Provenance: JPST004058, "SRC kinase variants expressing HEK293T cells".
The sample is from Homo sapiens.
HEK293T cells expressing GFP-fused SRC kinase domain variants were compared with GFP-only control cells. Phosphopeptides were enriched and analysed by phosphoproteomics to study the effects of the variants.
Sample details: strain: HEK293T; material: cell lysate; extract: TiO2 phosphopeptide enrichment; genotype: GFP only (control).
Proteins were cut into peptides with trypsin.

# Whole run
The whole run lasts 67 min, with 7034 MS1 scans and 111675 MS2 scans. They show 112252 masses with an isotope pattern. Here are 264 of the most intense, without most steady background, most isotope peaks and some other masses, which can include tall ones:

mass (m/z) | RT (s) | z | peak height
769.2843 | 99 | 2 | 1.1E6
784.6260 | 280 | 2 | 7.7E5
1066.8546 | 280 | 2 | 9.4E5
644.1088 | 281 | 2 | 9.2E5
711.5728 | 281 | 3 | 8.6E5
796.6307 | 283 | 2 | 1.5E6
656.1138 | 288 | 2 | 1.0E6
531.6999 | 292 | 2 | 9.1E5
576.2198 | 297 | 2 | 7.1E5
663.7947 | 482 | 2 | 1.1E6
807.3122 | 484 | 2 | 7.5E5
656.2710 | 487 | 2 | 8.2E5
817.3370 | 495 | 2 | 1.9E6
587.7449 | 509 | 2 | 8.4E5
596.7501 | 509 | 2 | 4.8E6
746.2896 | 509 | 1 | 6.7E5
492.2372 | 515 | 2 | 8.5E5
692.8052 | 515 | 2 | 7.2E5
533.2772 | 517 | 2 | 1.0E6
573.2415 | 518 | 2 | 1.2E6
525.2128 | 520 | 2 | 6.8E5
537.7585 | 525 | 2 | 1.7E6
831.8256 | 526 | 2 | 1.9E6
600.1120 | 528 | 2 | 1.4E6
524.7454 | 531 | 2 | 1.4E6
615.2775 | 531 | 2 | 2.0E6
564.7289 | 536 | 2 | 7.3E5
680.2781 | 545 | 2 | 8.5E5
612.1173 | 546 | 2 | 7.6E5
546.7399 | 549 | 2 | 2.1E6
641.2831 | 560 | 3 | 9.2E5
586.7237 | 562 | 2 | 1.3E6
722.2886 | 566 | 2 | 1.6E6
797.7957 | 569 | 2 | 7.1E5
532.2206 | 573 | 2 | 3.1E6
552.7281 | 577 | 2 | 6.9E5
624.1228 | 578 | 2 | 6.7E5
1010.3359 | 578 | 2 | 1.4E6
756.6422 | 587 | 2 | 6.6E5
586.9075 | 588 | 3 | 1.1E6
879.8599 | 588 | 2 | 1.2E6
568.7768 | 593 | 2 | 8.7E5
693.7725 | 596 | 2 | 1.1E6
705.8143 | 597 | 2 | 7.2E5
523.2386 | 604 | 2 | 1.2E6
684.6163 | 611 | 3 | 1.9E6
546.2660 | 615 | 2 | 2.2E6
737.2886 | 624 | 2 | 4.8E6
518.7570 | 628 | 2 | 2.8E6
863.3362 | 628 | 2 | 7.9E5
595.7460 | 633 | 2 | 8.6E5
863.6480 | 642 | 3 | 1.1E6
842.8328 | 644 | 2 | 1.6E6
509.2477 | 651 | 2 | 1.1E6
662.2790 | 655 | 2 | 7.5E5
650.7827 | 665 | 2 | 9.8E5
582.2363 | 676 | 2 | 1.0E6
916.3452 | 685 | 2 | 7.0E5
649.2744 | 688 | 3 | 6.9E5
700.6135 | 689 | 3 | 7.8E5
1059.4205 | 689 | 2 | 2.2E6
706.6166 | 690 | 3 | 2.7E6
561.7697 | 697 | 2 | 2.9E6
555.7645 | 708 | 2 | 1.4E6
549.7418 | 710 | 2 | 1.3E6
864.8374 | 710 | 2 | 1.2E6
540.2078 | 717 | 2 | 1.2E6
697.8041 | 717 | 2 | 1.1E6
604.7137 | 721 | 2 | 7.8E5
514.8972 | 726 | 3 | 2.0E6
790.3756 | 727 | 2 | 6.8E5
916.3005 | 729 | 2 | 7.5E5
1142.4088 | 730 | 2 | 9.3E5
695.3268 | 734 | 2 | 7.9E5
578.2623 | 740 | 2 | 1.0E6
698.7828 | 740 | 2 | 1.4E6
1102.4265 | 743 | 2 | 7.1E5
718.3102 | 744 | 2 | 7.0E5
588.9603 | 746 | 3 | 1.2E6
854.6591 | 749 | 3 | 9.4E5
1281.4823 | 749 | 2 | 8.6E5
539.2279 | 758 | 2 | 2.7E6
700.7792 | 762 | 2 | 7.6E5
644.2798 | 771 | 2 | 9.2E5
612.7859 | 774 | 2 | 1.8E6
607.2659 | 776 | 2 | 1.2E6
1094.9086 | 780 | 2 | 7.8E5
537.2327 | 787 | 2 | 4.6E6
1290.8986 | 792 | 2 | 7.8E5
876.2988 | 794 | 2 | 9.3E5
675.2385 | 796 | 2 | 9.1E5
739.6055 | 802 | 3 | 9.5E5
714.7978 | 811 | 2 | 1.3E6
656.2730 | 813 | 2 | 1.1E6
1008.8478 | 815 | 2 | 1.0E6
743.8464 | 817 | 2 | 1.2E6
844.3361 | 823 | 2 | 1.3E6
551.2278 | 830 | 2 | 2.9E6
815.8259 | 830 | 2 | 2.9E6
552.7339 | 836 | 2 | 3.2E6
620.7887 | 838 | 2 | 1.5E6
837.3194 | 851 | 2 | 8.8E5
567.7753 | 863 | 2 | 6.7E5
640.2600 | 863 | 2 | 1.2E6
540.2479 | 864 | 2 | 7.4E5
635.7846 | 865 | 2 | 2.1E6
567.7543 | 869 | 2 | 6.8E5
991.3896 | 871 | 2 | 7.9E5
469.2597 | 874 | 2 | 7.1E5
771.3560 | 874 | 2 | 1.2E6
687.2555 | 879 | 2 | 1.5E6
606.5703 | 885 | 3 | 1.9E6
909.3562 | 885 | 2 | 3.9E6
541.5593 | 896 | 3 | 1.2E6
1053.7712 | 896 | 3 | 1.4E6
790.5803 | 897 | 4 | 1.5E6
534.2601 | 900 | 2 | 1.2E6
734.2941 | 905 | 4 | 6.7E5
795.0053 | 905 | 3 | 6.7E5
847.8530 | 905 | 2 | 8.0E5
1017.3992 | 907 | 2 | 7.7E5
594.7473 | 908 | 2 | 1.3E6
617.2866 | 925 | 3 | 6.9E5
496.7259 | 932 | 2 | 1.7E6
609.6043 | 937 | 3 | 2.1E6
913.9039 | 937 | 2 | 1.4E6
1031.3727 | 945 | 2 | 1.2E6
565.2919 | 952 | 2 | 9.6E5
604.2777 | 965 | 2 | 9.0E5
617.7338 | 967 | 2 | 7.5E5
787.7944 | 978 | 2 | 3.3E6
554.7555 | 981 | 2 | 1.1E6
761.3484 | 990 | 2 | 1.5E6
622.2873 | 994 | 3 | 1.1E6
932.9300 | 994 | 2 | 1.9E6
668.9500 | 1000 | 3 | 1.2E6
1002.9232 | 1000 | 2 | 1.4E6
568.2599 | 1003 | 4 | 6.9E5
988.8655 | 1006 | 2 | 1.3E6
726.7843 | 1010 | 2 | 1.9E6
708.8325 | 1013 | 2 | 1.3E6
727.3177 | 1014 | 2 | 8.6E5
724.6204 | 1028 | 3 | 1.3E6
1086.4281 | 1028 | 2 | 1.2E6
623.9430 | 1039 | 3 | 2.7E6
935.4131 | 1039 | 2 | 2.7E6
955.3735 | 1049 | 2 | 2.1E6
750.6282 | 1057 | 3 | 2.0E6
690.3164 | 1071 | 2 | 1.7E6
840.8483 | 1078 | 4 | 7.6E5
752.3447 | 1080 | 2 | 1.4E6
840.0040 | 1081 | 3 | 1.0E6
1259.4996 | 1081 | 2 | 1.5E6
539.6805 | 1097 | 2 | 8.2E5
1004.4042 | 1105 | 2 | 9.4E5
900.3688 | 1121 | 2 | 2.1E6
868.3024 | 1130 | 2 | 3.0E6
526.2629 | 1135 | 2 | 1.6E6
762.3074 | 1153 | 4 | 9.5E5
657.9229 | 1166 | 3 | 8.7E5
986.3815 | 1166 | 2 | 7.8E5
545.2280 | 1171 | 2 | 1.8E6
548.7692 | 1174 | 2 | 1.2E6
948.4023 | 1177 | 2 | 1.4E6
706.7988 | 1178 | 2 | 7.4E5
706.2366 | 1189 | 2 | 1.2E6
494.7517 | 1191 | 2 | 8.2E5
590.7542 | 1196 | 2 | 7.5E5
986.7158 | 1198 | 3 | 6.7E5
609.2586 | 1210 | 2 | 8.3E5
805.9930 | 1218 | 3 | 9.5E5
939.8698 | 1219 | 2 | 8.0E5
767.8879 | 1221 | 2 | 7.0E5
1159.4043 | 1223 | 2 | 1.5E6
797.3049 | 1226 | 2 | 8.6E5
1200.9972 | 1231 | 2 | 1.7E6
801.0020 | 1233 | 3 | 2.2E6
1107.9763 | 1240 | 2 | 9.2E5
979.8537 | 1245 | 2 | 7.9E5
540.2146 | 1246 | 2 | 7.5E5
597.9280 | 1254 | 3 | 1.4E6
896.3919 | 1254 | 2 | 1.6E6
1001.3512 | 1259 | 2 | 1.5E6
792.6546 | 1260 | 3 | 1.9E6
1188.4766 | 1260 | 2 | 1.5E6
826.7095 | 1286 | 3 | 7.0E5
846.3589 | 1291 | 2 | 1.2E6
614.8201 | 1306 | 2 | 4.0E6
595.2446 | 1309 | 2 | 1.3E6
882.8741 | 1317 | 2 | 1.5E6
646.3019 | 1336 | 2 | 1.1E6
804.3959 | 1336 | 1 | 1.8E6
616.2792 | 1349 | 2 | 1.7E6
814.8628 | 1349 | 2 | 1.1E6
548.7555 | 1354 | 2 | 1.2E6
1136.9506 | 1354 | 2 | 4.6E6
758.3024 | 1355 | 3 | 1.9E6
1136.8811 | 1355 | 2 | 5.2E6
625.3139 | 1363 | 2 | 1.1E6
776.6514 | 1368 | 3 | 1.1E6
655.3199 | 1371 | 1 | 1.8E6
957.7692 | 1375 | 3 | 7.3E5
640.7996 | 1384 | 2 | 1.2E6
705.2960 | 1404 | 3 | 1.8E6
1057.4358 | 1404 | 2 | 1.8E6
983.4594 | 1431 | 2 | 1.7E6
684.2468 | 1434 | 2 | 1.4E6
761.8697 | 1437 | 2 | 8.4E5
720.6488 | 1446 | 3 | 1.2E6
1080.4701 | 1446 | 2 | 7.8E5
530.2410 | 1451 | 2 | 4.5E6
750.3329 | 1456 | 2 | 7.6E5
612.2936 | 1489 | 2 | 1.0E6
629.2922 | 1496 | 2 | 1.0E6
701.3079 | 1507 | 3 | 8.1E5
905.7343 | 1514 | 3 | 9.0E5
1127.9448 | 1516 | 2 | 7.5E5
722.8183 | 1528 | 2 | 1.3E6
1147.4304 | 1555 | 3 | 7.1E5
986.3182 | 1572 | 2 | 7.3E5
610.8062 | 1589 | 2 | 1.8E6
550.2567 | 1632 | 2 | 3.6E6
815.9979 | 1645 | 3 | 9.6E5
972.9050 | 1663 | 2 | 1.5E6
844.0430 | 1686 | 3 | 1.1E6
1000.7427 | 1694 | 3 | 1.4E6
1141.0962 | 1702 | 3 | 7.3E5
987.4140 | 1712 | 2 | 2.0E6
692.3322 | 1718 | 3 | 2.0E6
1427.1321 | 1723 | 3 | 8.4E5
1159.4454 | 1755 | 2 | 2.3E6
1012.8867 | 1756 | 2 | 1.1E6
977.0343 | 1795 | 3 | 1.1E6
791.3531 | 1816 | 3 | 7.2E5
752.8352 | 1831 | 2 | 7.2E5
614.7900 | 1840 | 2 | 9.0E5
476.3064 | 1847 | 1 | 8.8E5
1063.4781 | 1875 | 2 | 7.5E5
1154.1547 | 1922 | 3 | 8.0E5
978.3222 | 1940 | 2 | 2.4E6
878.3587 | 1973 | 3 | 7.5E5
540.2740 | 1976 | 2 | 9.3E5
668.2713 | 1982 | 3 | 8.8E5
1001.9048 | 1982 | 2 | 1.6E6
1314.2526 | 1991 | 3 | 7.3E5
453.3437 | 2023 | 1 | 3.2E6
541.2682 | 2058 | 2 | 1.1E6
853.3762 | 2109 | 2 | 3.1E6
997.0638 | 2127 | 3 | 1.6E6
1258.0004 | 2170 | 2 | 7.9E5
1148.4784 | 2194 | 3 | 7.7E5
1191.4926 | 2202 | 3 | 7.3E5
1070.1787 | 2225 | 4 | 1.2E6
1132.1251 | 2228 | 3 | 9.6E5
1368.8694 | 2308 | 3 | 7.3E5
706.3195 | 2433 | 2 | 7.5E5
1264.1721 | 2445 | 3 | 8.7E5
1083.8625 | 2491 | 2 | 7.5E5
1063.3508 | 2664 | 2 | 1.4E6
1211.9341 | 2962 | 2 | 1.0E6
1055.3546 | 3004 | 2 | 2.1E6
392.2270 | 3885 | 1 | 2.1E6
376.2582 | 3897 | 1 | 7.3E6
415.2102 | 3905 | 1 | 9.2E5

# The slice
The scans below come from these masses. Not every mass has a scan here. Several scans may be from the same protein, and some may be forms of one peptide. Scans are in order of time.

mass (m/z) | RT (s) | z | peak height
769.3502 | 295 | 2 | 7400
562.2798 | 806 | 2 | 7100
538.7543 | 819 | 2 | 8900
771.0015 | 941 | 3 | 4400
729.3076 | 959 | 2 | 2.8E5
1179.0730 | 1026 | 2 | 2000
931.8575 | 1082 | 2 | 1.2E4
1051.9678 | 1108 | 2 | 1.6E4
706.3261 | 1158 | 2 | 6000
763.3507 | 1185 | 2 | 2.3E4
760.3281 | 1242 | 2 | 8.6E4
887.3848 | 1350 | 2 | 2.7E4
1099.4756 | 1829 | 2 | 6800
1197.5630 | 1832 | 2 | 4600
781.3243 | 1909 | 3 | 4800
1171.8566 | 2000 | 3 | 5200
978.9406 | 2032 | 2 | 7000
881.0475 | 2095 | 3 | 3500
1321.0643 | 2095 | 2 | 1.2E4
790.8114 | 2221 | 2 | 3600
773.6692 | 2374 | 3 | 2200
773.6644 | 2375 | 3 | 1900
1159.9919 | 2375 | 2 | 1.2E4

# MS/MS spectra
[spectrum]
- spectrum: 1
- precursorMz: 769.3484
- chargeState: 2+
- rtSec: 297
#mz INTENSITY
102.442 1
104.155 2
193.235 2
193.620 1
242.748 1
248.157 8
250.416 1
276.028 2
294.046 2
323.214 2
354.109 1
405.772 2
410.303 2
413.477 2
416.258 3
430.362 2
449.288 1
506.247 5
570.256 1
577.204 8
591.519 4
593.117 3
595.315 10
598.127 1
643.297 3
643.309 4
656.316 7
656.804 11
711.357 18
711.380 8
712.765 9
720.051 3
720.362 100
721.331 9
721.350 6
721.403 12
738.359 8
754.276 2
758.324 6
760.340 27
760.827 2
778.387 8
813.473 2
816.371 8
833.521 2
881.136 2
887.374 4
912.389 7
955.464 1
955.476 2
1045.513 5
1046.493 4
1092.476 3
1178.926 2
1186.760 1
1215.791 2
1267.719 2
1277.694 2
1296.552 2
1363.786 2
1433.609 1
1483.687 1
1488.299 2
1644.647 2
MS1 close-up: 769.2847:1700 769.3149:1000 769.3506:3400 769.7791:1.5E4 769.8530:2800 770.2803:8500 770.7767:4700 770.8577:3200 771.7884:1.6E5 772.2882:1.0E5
Match: KNS(ph)LKEDHEETK
Estimated confidence: 99%
Peak labels:
* 248.157 = y2
* 506.247 = y4
* 643.309 = y5
* 656.316 = y11-H3PO4^2+
* 720.362 = precursor-H3PO4^2+
* 758.324 = y6
* 760.340 = precursor-H2O^2+
* 760.827 = precursor-NH3^2+
* 887.374 = y7

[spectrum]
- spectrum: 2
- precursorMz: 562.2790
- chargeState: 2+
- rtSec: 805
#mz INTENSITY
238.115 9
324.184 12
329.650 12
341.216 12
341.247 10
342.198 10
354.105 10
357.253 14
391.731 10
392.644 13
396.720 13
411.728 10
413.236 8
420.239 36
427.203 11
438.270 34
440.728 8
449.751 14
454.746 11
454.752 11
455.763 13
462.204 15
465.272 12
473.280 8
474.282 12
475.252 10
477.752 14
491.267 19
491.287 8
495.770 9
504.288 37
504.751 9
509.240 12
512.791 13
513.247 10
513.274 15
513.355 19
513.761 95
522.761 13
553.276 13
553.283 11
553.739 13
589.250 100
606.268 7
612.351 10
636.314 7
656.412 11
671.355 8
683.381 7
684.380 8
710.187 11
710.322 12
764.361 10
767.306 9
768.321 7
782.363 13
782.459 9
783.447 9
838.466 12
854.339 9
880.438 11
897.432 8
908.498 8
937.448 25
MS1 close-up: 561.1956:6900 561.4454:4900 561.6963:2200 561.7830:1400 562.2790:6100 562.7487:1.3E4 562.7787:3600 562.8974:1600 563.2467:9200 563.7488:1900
Match: VSS(ph)QERPLK
Estimated confidence: 90%
Peak labels:
* 354.105 = b3
* 357.253 = y3
* 420.239 = y7-H3PO4^2+
* 513.355 = y4
* 553.276 = precursor-H2O^2+
* 767.306 = b6
* 937.448 = y7

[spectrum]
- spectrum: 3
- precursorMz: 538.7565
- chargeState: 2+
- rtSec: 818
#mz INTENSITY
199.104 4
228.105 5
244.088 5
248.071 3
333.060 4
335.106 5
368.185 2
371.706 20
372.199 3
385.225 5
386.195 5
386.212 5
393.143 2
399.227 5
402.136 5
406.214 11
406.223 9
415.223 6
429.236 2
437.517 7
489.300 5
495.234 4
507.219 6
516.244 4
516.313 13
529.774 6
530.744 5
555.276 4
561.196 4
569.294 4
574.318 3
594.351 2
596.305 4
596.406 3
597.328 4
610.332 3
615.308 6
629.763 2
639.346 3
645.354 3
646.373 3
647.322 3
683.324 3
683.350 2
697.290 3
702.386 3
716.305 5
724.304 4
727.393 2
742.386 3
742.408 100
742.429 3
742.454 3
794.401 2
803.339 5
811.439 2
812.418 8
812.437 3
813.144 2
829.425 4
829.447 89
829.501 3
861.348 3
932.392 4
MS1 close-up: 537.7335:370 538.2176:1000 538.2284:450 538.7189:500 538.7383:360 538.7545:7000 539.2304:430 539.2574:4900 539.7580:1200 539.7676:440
Match: SC(cam)SPELQQK
Estimated confidence: 99%
Peak labels:
* 248.071 = b2
* 335.106 = b3
* 371.706 = y6^2+
* 406.223 = y7-H2O^2+
* 415.223 = y7^2+
* 495.234 = y8^2+
* 516.313 = y4
* 561.196 = b5
* 596.305 = internal PELQQ
* 645.354 = y5
* 742.408 = y6
* 811.439 = y7-H2O
* 812.418 = y7-NH3
* 829.447 = y7

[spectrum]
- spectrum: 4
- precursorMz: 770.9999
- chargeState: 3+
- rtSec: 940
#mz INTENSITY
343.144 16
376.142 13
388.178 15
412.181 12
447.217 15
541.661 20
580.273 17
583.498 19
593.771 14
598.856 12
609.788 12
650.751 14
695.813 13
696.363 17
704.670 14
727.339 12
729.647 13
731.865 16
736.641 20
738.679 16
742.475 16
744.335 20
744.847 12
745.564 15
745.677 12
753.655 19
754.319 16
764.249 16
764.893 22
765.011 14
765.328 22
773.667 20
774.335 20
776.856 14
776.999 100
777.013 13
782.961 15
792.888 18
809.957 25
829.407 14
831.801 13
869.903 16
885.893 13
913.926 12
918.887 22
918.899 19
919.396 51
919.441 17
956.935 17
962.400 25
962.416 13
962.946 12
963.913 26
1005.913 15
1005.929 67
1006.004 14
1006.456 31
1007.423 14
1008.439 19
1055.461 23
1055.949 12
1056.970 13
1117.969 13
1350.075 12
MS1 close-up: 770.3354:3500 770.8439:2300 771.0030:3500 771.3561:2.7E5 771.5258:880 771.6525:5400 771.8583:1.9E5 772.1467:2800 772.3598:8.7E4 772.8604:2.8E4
Match: SNVSSPAT(ph)PTASSSSSTT(ph)PTRK
Estimated confidence: 15%
Other contenders: SNVSSPAT(ph)PTAS(ph)SSSSTTPTRK, 10%; SNVSSPAT(ph)PTASS(ph)SSSTTPTRK, 5%; SNVSSPAT(ph)PTASSSSS(ph)TTPTRK, 5%; none of these, 65%
Same sequence; the site is what is uncertain.
Peak labels, taking the likeliest candidate:
* 388.178 = b4
* 695.813 = y13^2+
* 744.335 = y14^2+
* 765.011 = precursor-H2O^3+
* 765.328 = precursor-NH3^3+
* 869.903 = y17-H3PO4^2+
* 918.887 = y17^2+
* 956.935 = y19-H3PO4^2+
* 962.416 = y18^2+
* 1005.929 = y19^2+
* 1006.456 = y20-H3PO4^2+
* 1055.461 = y20^2+

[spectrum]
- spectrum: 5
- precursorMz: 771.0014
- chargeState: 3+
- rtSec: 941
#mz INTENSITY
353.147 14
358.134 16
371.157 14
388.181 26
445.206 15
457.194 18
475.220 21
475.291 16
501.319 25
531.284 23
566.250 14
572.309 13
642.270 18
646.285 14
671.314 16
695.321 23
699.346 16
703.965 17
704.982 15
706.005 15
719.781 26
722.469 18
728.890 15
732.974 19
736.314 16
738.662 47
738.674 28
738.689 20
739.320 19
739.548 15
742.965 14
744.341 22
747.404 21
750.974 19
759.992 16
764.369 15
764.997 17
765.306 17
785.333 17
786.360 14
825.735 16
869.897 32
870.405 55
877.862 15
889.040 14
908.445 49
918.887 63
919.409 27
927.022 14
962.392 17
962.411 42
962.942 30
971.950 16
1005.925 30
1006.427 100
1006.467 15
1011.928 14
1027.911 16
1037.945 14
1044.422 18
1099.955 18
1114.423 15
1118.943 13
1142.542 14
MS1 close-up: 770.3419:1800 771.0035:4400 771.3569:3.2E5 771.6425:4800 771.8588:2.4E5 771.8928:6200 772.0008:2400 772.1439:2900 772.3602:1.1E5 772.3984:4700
Match: SNVSSPAT(ph)PTASSSSSTT(ph)PTRK
Estimated confidence: 25%
Other contenders: SNVSSPAT(ph)PTASSSSS(ph)TTPTRK, 10%; SNVSSPAT(ph)PTASS(ph)SSSTTPTRK, 5%; SNVSSPAT(ph)PTASSSSST(ph)TPTRK, 5%; none of these, 55%
Same sequence; the site is what is uncertain.
Peak labels, taking the likeliest candidate:
* 371.157 = b4-NH3
* 388.181 = b4
* 475.220 = b5
* 501.319 = y4
* 566.250 = y10^2+
* 744.341 = y14^2+
* 764.997 = precursor-H2O^3+
* 869.897 = y17-H3PO4^2+
* 870.405 = y7
* 918.887 = y17^2+
* 962.411 = y18^2+
* 1005.925 = y19^2+
* 1006.467 = y20-H3PO4^2+

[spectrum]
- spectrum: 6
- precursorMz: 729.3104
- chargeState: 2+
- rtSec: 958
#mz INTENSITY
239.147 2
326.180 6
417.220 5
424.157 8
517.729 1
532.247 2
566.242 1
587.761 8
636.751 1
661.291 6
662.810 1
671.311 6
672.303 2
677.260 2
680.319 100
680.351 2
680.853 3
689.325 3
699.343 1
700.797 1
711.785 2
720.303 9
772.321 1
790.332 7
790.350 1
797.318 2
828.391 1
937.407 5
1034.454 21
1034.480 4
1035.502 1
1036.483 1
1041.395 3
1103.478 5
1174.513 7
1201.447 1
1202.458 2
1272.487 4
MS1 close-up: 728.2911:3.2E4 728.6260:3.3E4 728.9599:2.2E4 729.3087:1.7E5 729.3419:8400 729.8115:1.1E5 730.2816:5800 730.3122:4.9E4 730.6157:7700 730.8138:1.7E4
Match: GKAS(ph)PFEEDQNR
Estimated confidence: 99%
Peak labels:
* 239.147 = b3-H2O
* 326.180 = b4-H3PO4
* 417.220 = y3
* 424.157 = b4
* 517.729 = y8^2+
* 532.247 = y4
* 587.761 = y10-H3PO4^2+
* 636.751 = y10^2+
* 661.291 = y5
* 680.319 = precursor-H3PO4^2+
* 699.343 = b7-H3PO4
* 700.797 = y11^2+
* 720.303 = precursor-H2O^2+
* 772.321 = y6-H2O
* 790.332 = y6
* 797.318 = b7
* 828.391 = b8-H3PO4
* 937.407 = y7
* 1034.454 = y8
* 1041.395 = b9
* 1103.478 = y9-H3PO4
* 1174.513 = y10-H3PO4
* 1201.447 = y9
* 1272.487 = y10

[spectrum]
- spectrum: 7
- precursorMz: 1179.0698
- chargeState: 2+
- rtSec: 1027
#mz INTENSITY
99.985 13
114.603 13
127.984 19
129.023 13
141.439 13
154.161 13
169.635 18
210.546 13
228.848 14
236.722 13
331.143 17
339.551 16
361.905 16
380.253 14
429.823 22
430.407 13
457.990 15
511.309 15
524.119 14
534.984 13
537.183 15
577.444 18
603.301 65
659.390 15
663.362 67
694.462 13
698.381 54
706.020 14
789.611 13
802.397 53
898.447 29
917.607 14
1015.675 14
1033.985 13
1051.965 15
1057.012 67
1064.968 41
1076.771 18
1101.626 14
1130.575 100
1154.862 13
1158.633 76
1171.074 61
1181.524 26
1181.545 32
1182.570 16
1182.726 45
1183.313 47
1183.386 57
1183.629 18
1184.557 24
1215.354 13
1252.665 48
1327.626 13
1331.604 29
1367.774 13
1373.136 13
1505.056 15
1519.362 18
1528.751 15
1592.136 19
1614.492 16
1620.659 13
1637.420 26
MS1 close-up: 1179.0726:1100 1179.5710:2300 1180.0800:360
Match: T(ph)KPTQAAGPSSPQKPPTPEETK
Estimated confidence: 25%
Other contenders: TKPTQAAGPS(ph)SPQKPPTPEETK, 20%; TKPTQAAGPSS(ph)PQKPPTPEETK, 15%; none of these, 40%
Same sequence; the site is what is uncertain.
Peak labels, taking the likeliest candidate:
* 603.301 = y5
* 898.447 = y8
* 1057.012 = b21-H3PO4^2+
* 1331.604 = b13

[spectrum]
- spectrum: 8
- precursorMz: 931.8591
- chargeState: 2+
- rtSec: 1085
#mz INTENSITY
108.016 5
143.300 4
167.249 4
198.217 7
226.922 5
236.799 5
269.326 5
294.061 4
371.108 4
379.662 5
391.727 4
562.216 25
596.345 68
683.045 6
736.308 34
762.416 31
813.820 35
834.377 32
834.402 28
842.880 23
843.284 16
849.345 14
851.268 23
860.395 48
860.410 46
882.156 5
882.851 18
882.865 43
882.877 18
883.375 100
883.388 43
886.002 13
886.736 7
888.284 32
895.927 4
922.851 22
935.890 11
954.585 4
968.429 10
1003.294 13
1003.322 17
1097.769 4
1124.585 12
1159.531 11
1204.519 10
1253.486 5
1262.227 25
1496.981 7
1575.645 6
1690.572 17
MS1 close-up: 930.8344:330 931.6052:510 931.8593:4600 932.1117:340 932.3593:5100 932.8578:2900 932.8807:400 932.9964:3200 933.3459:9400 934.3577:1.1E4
Match: no reliable match

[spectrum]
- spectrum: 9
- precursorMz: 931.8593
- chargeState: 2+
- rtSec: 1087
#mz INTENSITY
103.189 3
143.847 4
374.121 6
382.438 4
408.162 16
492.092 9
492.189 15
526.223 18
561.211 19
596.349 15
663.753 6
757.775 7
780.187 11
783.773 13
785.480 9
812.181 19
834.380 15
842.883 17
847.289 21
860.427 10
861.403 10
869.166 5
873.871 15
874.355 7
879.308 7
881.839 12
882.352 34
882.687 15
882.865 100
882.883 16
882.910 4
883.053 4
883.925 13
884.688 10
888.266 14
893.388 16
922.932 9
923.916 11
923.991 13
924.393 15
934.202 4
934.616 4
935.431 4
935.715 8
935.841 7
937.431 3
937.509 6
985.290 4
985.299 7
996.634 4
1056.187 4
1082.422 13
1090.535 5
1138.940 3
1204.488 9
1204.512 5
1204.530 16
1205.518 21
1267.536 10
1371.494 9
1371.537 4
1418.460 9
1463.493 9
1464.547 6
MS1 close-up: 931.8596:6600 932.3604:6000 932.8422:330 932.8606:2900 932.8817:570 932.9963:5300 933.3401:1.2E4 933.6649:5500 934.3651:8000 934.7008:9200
Match: RS(ph)PAS(ph)PSC(cam)PS(ph)PVPQR
Estimated confidence: 35%
Other contenders: RS(ph)PAS(ph)PS(ph)C(cam)PSPVPQR, 15%; none of these, 50%
Same sequence; the site is what is uncertain.
Peak labels, taking the likeliest candidate:
* 492.189 = b4
* 561.211 = b5-H3PO4
* 596.349 = y5
* 882.865 = precursor-H3PO4^2+
* 985.299 = b8-H2O
* 1204.512 = y10
* 1371.537 = y11
* 1463.493 = b12

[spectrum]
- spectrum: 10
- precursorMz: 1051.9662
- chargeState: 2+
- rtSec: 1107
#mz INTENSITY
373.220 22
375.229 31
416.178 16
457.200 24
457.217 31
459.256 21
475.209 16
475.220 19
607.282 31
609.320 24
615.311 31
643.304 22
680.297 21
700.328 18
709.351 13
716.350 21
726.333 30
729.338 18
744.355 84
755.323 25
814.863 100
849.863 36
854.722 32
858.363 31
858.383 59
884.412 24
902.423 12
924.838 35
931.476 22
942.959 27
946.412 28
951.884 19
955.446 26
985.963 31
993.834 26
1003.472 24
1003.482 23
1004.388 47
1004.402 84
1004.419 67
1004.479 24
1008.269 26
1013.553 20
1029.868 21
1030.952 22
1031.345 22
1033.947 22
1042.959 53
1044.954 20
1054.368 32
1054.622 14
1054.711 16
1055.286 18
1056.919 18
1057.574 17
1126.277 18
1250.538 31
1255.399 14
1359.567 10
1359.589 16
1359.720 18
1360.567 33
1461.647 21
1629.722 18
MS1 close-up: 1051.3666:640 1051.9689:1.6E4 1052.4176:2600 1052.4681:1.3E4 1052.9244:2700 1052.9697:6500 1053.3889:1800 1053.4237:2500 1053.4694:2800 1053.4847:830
Match: SNVSSPATPTASSSSSTT(ph)PTR
Estimated confidence: 20%
Other contenders: SNVSSPATPTASS(ph)SSSTTPTR, 15%; SNVSSPATPTAS(ph)SSSSTTPTR, 15%; SNVSSPATPTASSSSS(ph)TTPTR, 15%; none of these, 35%
Same sequence; the site is what is uncertain.
Peak labels, taking the likeliest candidate:
* 373.220 = y3
* 457.200 = b5-H2O
* 475.220 = b5
* 615.311 = a7
* 643.304 = b7
* 680.297 = y13^2+
* 744.355 = b8
* 814.863 = y16^2+
* 849.863 = y17-NH3^2+
* 858.383 = y17^2+
* 1042.959 = precursor-H2O^2+
* 1359.589 = y13

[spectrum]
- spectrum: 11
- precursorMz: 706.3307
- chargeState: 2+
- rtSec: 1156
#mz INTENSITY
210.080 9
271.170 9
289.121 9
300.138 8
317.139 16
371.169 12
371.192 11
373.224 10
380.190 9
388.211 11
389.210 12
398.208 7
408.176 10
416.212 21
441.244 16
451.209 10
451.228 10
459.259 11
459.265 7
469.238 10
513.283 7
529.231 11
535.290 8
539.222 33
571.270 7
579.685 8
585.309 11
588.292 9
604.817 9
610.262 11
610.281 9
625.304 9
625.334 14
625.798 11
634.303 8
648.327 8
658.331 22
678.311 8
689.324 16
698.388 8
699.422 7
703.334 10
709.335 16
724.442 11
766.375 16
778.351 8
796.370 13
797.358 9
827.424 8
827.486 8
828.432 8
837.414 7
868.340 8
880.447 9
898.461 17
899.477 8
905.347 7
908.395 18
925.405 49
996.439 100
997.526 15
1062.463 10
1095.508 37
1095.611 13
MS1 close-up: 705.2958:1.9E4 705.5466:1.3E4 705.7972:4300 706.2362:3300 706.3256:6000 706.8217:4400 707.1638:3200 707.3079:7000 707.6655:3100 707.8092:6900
Match: GSTAVAESVAS(ph)PQK
Estimated confidence: 99%
Peak labels:
* 317.139 = b4
* 371.192 = internal AVAE
* 398.208 = b5-H2O
* 416.212 = b5
* 441.244 = y4-H3PO4
* 469.238 = b6-H2O
* 539.222 = y4
* 585.309 = y12-H3PO4^2+
* 610.262 = y5
* 625.304 = y12-H2O^2+
* 625.798 = y12-NH3^2+
* 634.303 = y12^2+
* 698.388 = y7-H3PO4
* 703.334 = b8
* 709.335 = y6
* 778.351 = y7-H2O
* 796.370 = y7
* 827.424 = y8-H3PO4
* 828.432 = y8-H3PO4 isotope
* 898.461 = y9-H3PO4
* 925.405 = y8
* 996.439 = y9
* 997.526 = y10-H3PO4
* 1095.508 = y10

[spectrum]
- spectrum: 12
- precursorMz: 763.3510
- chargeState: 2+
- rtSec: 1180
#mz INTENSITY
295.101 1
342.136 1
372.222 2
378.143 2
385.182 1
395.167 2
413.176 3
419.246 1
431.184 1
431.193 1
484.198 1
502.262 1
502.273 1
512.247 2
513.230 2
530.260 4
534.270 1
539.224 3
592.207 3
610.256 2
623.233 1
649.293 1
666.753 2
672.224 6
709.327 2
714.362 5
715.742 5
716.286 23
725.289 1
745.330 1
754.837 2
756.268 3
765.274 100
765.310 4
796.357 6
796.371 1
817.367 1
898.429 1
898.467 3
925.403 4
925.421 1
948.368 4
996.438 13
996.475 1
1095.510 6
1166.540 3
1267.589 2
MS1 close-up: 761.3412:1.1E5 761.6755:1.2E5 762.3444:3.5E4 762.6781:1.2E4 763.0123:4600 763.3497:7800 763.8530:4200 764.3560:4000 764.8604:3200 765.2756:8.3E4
Compared with scan 11, this peptide measures about 114.04 Da heavier. Shared peaks include that scan's y4, y5, y6, y7, y8, y9 and y10. Moved by the same mass: that scan's b4 to 431.184 (b5 here), b5 to 530.260 (b6 here), b8 to 817.367 (b9 here).
Match: NGSTAVAESVAS(ph)PQK
Estimated confidence: 99%
Peak labels:
* 342.136 = b4-H2O
* 372.222 = y3
* 413.176 = b5-H2O
* 431.184 = b5
* 502.262 = a6
* 512.247 = b6-H2O
* 513.230 = b6-NH3
* 530.260 = b6
* 539.224 = y4
* 610.256 = y5
* 709.327 = y6
* 714.362 = precursor-H3PO4^2+
* 754.837 = precursor-NH3^2+
* 796.357 = y7
* 817.367 = b9
* 898.429 = b10-H2O
* 898.467 = y9-H3PO4
* 925.403 = y8
* 996.438 = y9
* 1095.510 = y10
* 1166.540 = y11
* 1267.589 = y12

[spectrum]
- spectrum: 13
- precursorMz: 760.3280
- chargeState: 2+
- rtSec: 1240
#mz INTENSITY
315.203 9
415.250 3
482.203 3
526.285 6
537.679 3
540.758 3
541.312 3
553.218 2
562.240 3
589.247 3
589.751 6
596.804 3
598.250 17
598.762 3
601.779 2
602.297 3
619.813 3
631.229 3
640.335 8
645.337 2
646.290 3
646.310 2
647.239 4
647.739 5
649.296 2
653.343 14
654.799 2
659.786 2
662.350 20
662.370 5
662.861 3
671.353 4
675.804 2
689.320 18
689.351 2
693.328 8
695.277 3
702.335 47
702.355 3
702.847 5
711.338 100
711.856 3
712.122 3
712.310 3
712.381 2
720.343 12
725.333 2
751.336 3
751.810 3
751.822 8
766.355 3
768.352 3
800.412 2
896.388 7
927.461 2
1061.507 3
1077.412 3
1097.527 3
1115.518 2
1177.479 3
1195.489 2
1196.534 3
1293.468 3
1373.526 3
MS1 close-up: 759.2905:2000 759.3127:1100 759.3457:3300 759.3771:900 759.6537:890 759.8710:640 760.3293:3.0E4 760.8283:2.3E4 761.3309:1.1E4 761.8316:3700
Match: LITS(ph)EEERS(ph)PAK
Estimated confidence: 60%
Other contenders: LIT(ph)SEEERS(ph)PAK, 40%
Same sequence; the site is what is uncertain.
Peak labels, taking the likeliest candidate:
* 315.203 = y3
* 482.203 = y4
* 526.285 = b5-H3PO4
* 598.250 = y10-H3PO4^2+
* 647.239 = y10^2+
* 647.739 = y10^2+ isotope
* 654.799 = y11-H3PO4^2+
* 695.277 = y11-NH3^2+
* 711.338 = precursor-H3PO4^2+
* 751.810 = precursor-NH3^2+
* 896.388 = y7
* 927.461 = y8-H3PO4
* 1195.489 = y10-H3PO4
* 1293.468 = y10
* 1373.526 = b11

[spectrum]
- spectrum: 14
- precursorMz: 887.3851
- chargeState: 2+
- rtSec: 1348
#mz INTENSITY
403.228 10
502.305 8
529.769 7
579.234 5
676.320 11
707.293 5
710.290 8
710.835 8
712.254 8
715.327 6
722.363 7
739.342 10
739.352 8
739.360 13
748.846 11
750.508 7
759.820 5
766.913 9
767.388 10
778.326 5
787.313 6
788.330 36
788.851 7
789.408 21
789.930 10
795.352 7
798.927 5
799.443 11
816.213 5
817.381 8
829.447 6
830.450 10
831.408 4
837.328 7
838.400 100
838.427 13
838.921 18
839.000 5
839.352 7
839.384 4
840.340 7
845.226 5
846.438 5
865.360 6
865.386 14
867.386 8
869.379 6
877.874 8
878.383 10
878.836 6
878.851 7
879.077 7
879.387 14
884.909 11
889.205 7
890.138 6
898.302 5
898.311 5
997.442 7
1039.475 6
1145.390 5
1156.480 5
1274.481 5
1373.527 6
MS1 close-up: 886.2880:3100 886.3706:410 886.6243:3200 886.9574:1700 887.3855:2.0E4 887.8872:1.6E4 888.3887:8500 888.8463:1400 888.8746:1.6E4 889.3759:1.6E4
Match: TPGS(ph)RQASPT(ph)EVVER
Estimated confidence: 70%
Other contenders: TPGS(ph)RQAS(ph)PTEVVER, 25%
Same sequence; the site is what is uncertain.
Peak labels, taking the likeliest candidate:
* 403.228 = y3
* 502.305 = y4
* 579.234 = b5
* 676.320 = y11^2+
* 707.293 = b6
* 710.835 = y12-H3PO4^2+
* 739.342 = y13-H3PO4^2+
* 759.820 = y12^2+
* 767.388 = b8-H3PO4
* 778.326 = b7
* 788.330 = y13^2+
* 838.400 = precursor-H3PO4^2+
* 865.360 = b8
* 878.383 = precursor-H2O^2+

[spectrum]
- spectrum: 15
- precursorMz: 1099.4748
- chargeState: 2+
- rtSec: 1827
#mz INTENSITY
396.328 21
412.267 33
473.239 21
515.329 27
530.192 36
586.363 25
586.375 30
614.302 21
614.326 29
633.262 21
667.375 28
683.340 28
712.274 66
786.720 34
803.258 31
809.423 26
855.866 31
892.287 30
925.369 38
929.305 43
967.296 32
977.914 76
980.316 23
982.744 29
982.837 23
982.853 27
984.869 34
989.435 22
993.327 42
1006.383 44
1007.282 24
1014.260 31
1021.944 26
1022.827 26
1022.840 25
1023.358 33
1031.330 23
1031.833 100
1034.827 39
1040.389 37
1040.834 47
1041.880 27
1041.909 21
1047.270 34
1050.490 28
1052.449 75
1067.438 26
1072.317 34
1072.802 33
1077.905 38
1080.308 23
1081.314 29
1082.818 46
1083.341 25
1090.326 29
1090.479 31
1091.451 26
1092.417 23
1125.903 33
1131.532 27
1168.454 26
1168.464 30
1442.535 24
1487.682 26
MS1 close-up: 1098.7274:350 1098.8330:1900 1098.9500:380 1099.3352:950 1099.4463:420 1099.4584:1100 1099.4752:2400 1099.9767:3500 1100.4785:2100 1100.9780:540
Match: GVSQTGT(ph)PVC(cam)EEDGDAGLGIR
Estimated confidence: 80%
Other contenders: GVSQT(ph)GTPVC(cam)EEDGDAGLGIR, 5%
Same sequence; the site is what is uncertain.
Peak labels, taking the likeliest candidate:
* 473.239 = b5
* 515.329 = y5
* 586.363 = y6
* 809.423 = b9-H3PO4
* 977.914 = y18^2+
* 1050.490 = precursor-H3PO4^2+
* 1067.438 = b10
* 1090.479 = precursor-H2O^2+
* 1131.532 = y11
* 1487.682 = y14

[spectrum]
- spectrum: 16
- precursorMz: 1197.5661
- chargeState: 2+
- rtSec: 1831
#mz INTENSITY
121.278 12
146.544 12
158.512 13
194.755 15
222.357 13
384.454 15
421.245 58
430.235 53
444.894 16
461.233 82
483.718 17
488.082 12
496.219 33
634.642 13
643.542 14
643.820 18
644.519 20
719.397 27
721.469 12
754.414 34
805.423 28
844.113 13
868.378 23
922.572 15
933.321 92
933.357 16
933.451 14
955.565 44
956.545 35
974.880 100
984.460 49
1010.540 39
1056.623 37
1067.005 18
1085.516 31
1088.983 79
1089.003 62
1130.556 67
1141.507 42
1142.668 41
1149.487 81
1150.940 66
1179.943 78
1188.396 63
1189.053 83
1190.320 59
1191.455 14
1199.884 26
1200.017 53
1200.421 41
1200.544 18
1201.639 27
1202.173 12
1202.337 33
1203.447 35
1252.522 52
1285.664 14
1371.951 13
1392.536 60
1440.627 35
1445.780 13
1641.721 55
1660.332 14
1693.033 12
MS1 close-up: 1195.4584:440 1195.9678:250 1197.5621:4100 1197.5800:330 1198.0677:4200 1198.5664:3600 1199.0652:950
Match: LGSTAPQVLSTSS(ph)PAQQAENEAK
Estimated confidence: 65%
Other contenders: LGSTAPQVLSTS(ph)SPAQQAENEAK, 10%; LGSTAPQVLS(ph)TSSPAQQAENEAK, 5%; LGSTAPQVLST(ph)SSPAQQAENEAK, 5%
Same sequence; the site is what is uncertain.
Peak labels, taking the likeliest candidate:
* 430.235 = b5
* 461.233 = y4
* 754.414 = b8
* 1085.516 = y10
* 1189.053 = precursor-NH3^2+
* 1252.522 = y11
* 1440.627 = y13

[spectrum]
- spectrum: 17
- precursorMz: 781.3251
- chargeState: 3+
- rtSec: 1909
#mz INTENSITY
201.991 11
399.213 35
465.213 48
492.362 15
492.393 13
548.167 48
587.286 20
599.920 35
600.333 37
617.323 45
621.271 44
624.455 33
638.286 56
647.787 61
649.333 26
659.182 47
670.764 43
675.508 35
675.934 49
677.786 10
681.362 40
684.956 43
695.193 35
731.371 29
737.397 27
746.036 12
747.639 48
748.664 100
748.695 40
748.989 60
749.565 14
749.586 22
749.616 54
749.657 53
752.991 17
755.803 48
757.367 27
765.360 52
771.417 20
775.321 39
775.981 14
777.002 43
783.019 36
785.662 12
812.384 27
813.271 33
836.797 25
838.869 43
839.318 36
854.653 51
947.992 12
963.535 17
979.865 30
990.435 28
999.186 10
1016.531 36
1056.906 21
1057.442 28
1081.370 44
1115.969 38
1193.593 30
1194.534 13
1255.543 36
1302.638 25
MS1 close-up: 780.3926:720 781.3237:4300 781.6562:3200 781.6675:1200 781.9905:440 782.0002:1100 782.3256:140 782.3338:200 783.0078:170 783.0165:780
Match: T(ph)KGDDTDTRDDIS(ph)ILATGC(cam)K
Estimated confidence: 45%
Other contenders: TKGDDT(ph)DTRDDIS(ph)ILATGC(cam)K, 10%; none of these, 45%
Same sequence; the site is what is uncertain.
Peak labels, taking the likeliest candidate:
* 465.213 = y4
* 649.333 = y6
* 748.664 = precursor-H3PO4^3+
* 765.360 = y13^2+
* 775.321 = precursor-H2O^3+
* 813.271 = b7
* 1255.543 = y11-NH3

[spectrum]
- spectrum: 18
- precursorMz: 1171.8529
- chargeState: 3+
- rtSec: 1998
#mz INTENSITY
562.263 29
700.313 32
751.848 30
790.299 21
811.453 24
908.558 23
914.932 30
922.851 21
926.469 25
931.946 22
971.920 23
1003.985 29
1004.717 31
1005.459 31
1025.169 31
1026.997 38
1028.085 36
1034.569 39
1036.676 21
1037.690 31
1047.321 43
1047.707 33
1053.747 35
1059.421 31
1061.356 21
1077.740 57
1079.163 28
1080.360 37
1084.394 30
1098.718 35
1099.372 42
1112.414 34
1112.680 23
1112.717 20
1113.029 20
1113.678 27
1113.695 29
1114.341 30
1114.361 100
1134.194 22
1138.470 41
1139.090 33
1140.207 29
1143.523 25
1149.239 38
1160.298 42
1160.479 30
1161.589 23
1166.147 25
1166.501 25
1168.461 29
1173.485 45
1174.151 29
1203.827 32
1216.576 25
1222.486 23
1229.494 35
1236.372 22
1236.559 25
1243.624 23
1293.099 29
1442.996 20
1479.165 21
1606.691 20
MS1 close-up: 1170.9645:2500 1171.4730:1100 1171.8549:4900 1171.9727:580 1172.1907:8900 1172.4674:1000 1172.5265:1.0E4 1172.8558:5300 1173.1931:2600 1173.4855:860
Match: SATVKPGAVGAGEFVS(ph)PC(cam)ESGDNTGEPSALEEQR
Estimated confidence: 20%
Other contenders: S(ph)ATVKPGAVGAGEFVSPC(cam)ESGDNTGEPSALEEQR, 15%; none of these, 65%
Same sequence; the site is what is uncertain.
Peak labels, taking the likeliest candidate:
* 751.848 = y14^2+
* 811.453 = b9
* 1216.576 = y11

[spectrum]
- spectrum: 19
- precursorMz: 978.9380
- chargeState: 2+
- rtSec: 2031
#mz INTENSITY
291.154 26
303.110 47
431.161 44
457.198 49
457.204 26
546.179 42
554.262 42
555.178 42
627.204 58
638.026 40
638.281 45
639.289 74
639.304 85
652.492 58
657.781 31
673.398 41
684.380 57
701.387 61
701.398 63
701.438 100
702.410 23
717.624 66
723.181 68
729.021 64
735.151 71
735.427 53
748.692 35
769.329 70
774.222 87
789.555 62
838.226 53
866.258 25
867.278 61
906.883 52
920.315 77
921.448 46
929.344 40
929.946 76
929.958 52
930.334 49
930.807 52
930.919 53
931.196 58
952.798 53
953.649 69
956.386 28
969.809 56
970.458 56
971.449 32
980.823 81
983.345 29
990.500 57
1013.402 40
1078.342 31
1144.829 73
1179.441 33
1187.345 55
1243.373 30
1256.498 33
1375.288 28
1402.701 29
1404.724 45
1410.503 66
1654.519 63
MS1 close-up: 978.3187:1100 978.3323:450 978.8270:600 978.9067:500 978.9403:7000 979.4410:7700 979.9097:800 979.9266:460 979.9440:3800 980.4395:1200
Match: SDKGS(ph)PGEDGFVPSALGTR
Estimated confidence: 35%
Other contenders: S(ph)DKGSPGEDGFVPSALGTR, 25%; none of these, 40%
Same sequence; the site is what is uncertain.
Peak labels, taking the likeliest candidate:
* 457.204 = b5-H3PO4
* 554.262 = b6-H3PO4
* 555.178 = b5
* 684.380 = y7-NH3
* 701.398 = y7
* 929.946 = precursor-H3PO4^2+
* 1256.498 = b12
* 1402.701 = y14

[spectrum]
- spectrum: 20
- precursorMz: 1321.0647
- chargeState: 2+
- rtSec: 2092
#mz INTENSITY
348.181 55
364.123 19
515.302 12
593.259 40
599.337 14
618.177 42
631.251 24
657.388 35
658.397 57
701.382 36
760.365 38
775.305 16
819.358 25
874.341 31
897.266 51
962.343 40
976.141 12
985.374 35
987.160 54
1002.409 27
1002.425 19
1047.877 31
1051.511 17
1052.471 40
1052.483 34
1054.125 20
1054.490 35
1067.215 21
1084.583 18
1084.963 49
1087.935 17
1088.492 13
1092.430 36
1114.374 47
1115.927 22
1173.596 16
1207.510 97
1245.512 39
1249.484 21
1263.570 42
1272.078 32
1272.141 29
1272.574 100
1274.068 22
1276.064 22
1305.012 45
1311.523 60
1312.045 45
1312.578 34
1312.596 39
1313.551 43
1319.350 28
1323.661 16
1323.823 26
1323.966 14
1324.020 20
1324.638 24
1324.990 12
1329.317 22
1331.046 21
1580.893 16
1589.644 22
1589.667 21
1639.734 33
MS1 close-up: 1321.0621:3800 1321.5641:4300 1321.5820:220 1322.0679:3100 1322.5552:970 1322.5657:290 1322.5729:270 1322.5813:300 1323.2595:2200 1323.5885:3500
Match: IDEDGENTQIEDTEPMS(ph)PVLNSK
Estimated confidence: 90%
Peak labels:
* 348.181 = y3
* 657.388 = y6
* 874.341 = b8
* 985.374 = b9-NH3
* 1002.409 = b9
* 1052.483 = y9
* 1084.963 = y19^2+
* 1272.078 = precursor-H3PO4^2+
* 1312.045 = precursor-H2O^2+
* 1312.578 = precursor-NH3^2+
* 1589.644 = b14
* 1639.734 = y14

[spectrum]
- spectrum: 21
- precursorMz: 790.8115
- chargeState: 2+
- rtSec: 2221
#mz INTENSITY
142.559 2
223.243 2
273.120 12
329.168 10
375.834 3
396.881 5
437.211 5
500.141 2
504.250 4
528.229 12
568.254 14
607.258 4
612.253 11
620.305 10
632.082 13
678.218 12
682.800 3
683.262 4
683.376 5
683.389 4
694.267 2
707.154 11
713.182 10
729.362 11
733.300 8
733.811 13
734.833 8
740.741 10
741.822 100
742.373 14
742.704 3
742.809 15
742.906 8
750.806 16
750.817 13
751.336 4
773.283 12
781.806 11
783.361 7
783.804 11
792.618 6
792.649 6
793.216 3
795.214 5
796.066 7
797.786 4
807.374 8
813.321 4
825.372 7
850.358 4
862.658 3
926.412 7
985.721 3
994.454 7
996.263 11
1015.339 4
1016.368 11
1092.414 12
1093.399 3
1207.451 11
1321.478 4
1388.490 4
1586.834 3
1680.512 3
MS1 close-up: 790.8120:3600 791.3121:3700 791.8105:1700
Match: KMNDS(ph)LEDMFDR
Estimated confidence: 90%
Peak labels:
* 273.120 = y2-NH3
* 437.211 = y3
* 568.254 = y4
* 612.253 = y10-H3PO4^2+
* 741.822 = precursor-H3PO4^2+
* 781.806 = precursor-H2O^2+
* 1092.414 = y8
* 1207.451 = y9
* 1321.478 = y10
* 1388.490 = b11-H2O

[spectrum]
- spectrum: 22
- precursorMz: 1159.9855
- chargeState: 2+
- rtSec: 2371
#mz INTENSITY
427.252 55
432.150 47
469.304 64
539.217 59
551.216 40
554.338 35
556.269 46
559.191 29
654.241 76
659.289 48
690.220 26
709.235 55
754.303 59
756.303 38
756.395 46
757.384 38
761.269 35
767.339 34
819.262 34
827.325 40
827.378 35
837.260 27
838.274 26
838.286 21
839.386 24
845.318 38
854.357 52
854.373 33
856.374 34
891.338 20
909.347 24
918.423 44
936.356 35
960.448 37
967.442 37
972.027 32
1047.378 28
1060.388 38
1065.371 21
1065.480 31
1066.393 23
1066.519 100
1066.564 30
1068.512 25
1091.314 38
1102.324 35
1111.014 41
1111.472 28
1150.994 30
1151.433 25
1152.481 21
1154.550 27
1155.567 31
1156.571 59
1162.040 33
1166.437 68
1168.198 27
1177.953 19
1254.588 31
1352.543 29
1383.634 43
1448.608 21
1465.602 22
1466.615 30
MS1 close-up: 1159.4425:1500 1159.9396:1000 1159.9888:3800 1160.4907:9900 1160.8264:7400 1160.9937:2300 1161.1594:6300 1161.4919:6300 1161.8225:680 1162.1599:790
Match: EC(cam)SEAMEVETSVISIDS(ph)PQK
Estimated confidence: 90%
Peak labels:
* 539.217 = y4
* 556.269 = y5-H3PO4
* 559.191 = b5-H2O
* 654.241 = y5
* 690.220 = b6-H2O
* 756.395 = y7-H3PO4
* 757.384 = y14-H3PO4^2+
* 767.339 = y6
* 819.262 = b7-H2O
* 837.260 = b7
* 854.373 = y7
* 936.356 = b8
* 967.442 = y8
* 1047.378 = b9-H2O
* 1065.371 = b9
* 1066.519 = y9
* 1111.014 = precursor-H3PO4^2+
* 1150.994 = precursor-H2O^2+
* 1166.437 = b10
* 1254.588 = y11
* 1352.543 = b12
* 1383.634 = y12
* 1465.602 = b13
* 1466.615 = b13 isotope

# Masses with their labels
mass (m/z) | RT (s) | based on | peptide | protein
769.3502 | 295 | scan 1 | KNS(ph)LKEDHEETK | SLC20A1
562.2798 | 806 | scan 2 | VSS(ph)QERPLK | SCYL3
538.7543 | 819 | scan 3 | SC(cam)SPELQQK | CBR1
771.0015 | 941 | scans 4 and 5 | SNVSSPAT(ph)PTASSSSSTT(ph)PTRK (only a guess) | TP53BP1, if the peptide is right
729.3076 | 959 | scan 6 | GKAS(ph)PFEEDQNR | PUM2
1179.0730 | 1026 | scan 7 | T(ph)KPTQAAGPSSPQKPPTPEETK (only a guess) | XRCC1, if the peptide is right
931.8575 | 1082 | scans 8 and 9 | RS(ph)PAS(ph)PSC(cam)PS(ph)PVPQR (only a guess) | TBKBP1, if the peptide is right
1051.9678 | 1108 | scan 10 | SNVSSPATPTASSSSSTT(ph)PTR (only a guess) | TP53BP1, if the peptide is right
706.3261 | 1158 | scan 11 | GSTAVAESVAS(ph)PQK | TP53BP1
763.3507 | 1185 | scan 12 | NGSTAVAESVAS(ph)PQK | TP53BP1
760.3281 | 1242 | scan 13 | LITS(ph)EEERS(ph)PAK (site uncertain) | TP53BP1
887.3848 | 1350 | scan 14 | TPGS(ph)RQASPT(ph)EVVER (site uncertain) | PUM2
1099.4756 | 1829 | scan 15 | GVSQTGT(ph)PVC(cam)EEDGDAGLGIR (site uncertain) | TP53BP1
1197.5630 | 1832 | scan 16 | LGSTAPQVLSTSS(ph)PAQQAENEAK (site uncertain) | NSFL1C
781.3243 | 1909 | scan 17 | T(ph)KGDDTDTRDDIS(ph)ILATGC(cam)K (only a guess) | TP53BP1, if the peptide is right
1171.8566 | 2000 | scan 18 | SATVKPGAVGAGEFVS(ph)PC(cam)ESGDNTGEPSALEEQR (only a guess) | TP53BP1, if the peptide is right
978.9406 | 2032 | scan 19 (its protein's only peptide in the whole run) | SDKGS(ph)PGEDGFVPSALGTR (only a guess) | EEF1AKMT2, if the peptide is right (rests on one peptide)
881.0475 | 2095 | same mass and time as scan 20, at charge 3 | IDEDGENTQIEDTEPMS(ph)PVLNSK | TP53BP1
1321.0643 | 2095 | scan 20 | IDEDGENTQIEDTEPMS(ph)PVLNSK | TP53BP1
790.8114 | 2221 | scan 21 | KMNDS(ph)LEDMFDR | RBBP8
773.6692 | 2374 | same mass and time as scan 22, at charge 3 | EC(cam)SEAMEVETSVISIDS(ph)PQK | TP53BP1
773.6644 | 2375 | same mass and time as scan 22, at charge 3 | EC(cam)SEAMEVETSVISIDS(ph)PQK | TP53BP1
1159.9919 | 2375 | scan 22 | EC(cam)SEAMEVETSVISIDS(ph)PQK | TP53BP1

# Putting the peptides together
- Scans 6 and 14: 2 peptides of Pumilio homolog 2 (PUM2, Q8TB72). These scans cover residues 133-144 and 175-189 of its 1066 residues.
- Scans 11, 12, 13, 15, 20 and 22: 6 peptides of TP53-binding protein 1 (TP53BP1, Q12888). These scans cover residues 536-558, 711-730, 1017-1031, 1366-1386 and 1670-1681 of its 1972 residues. Scans 4, 5, 10, 17 and 18 may belong here too.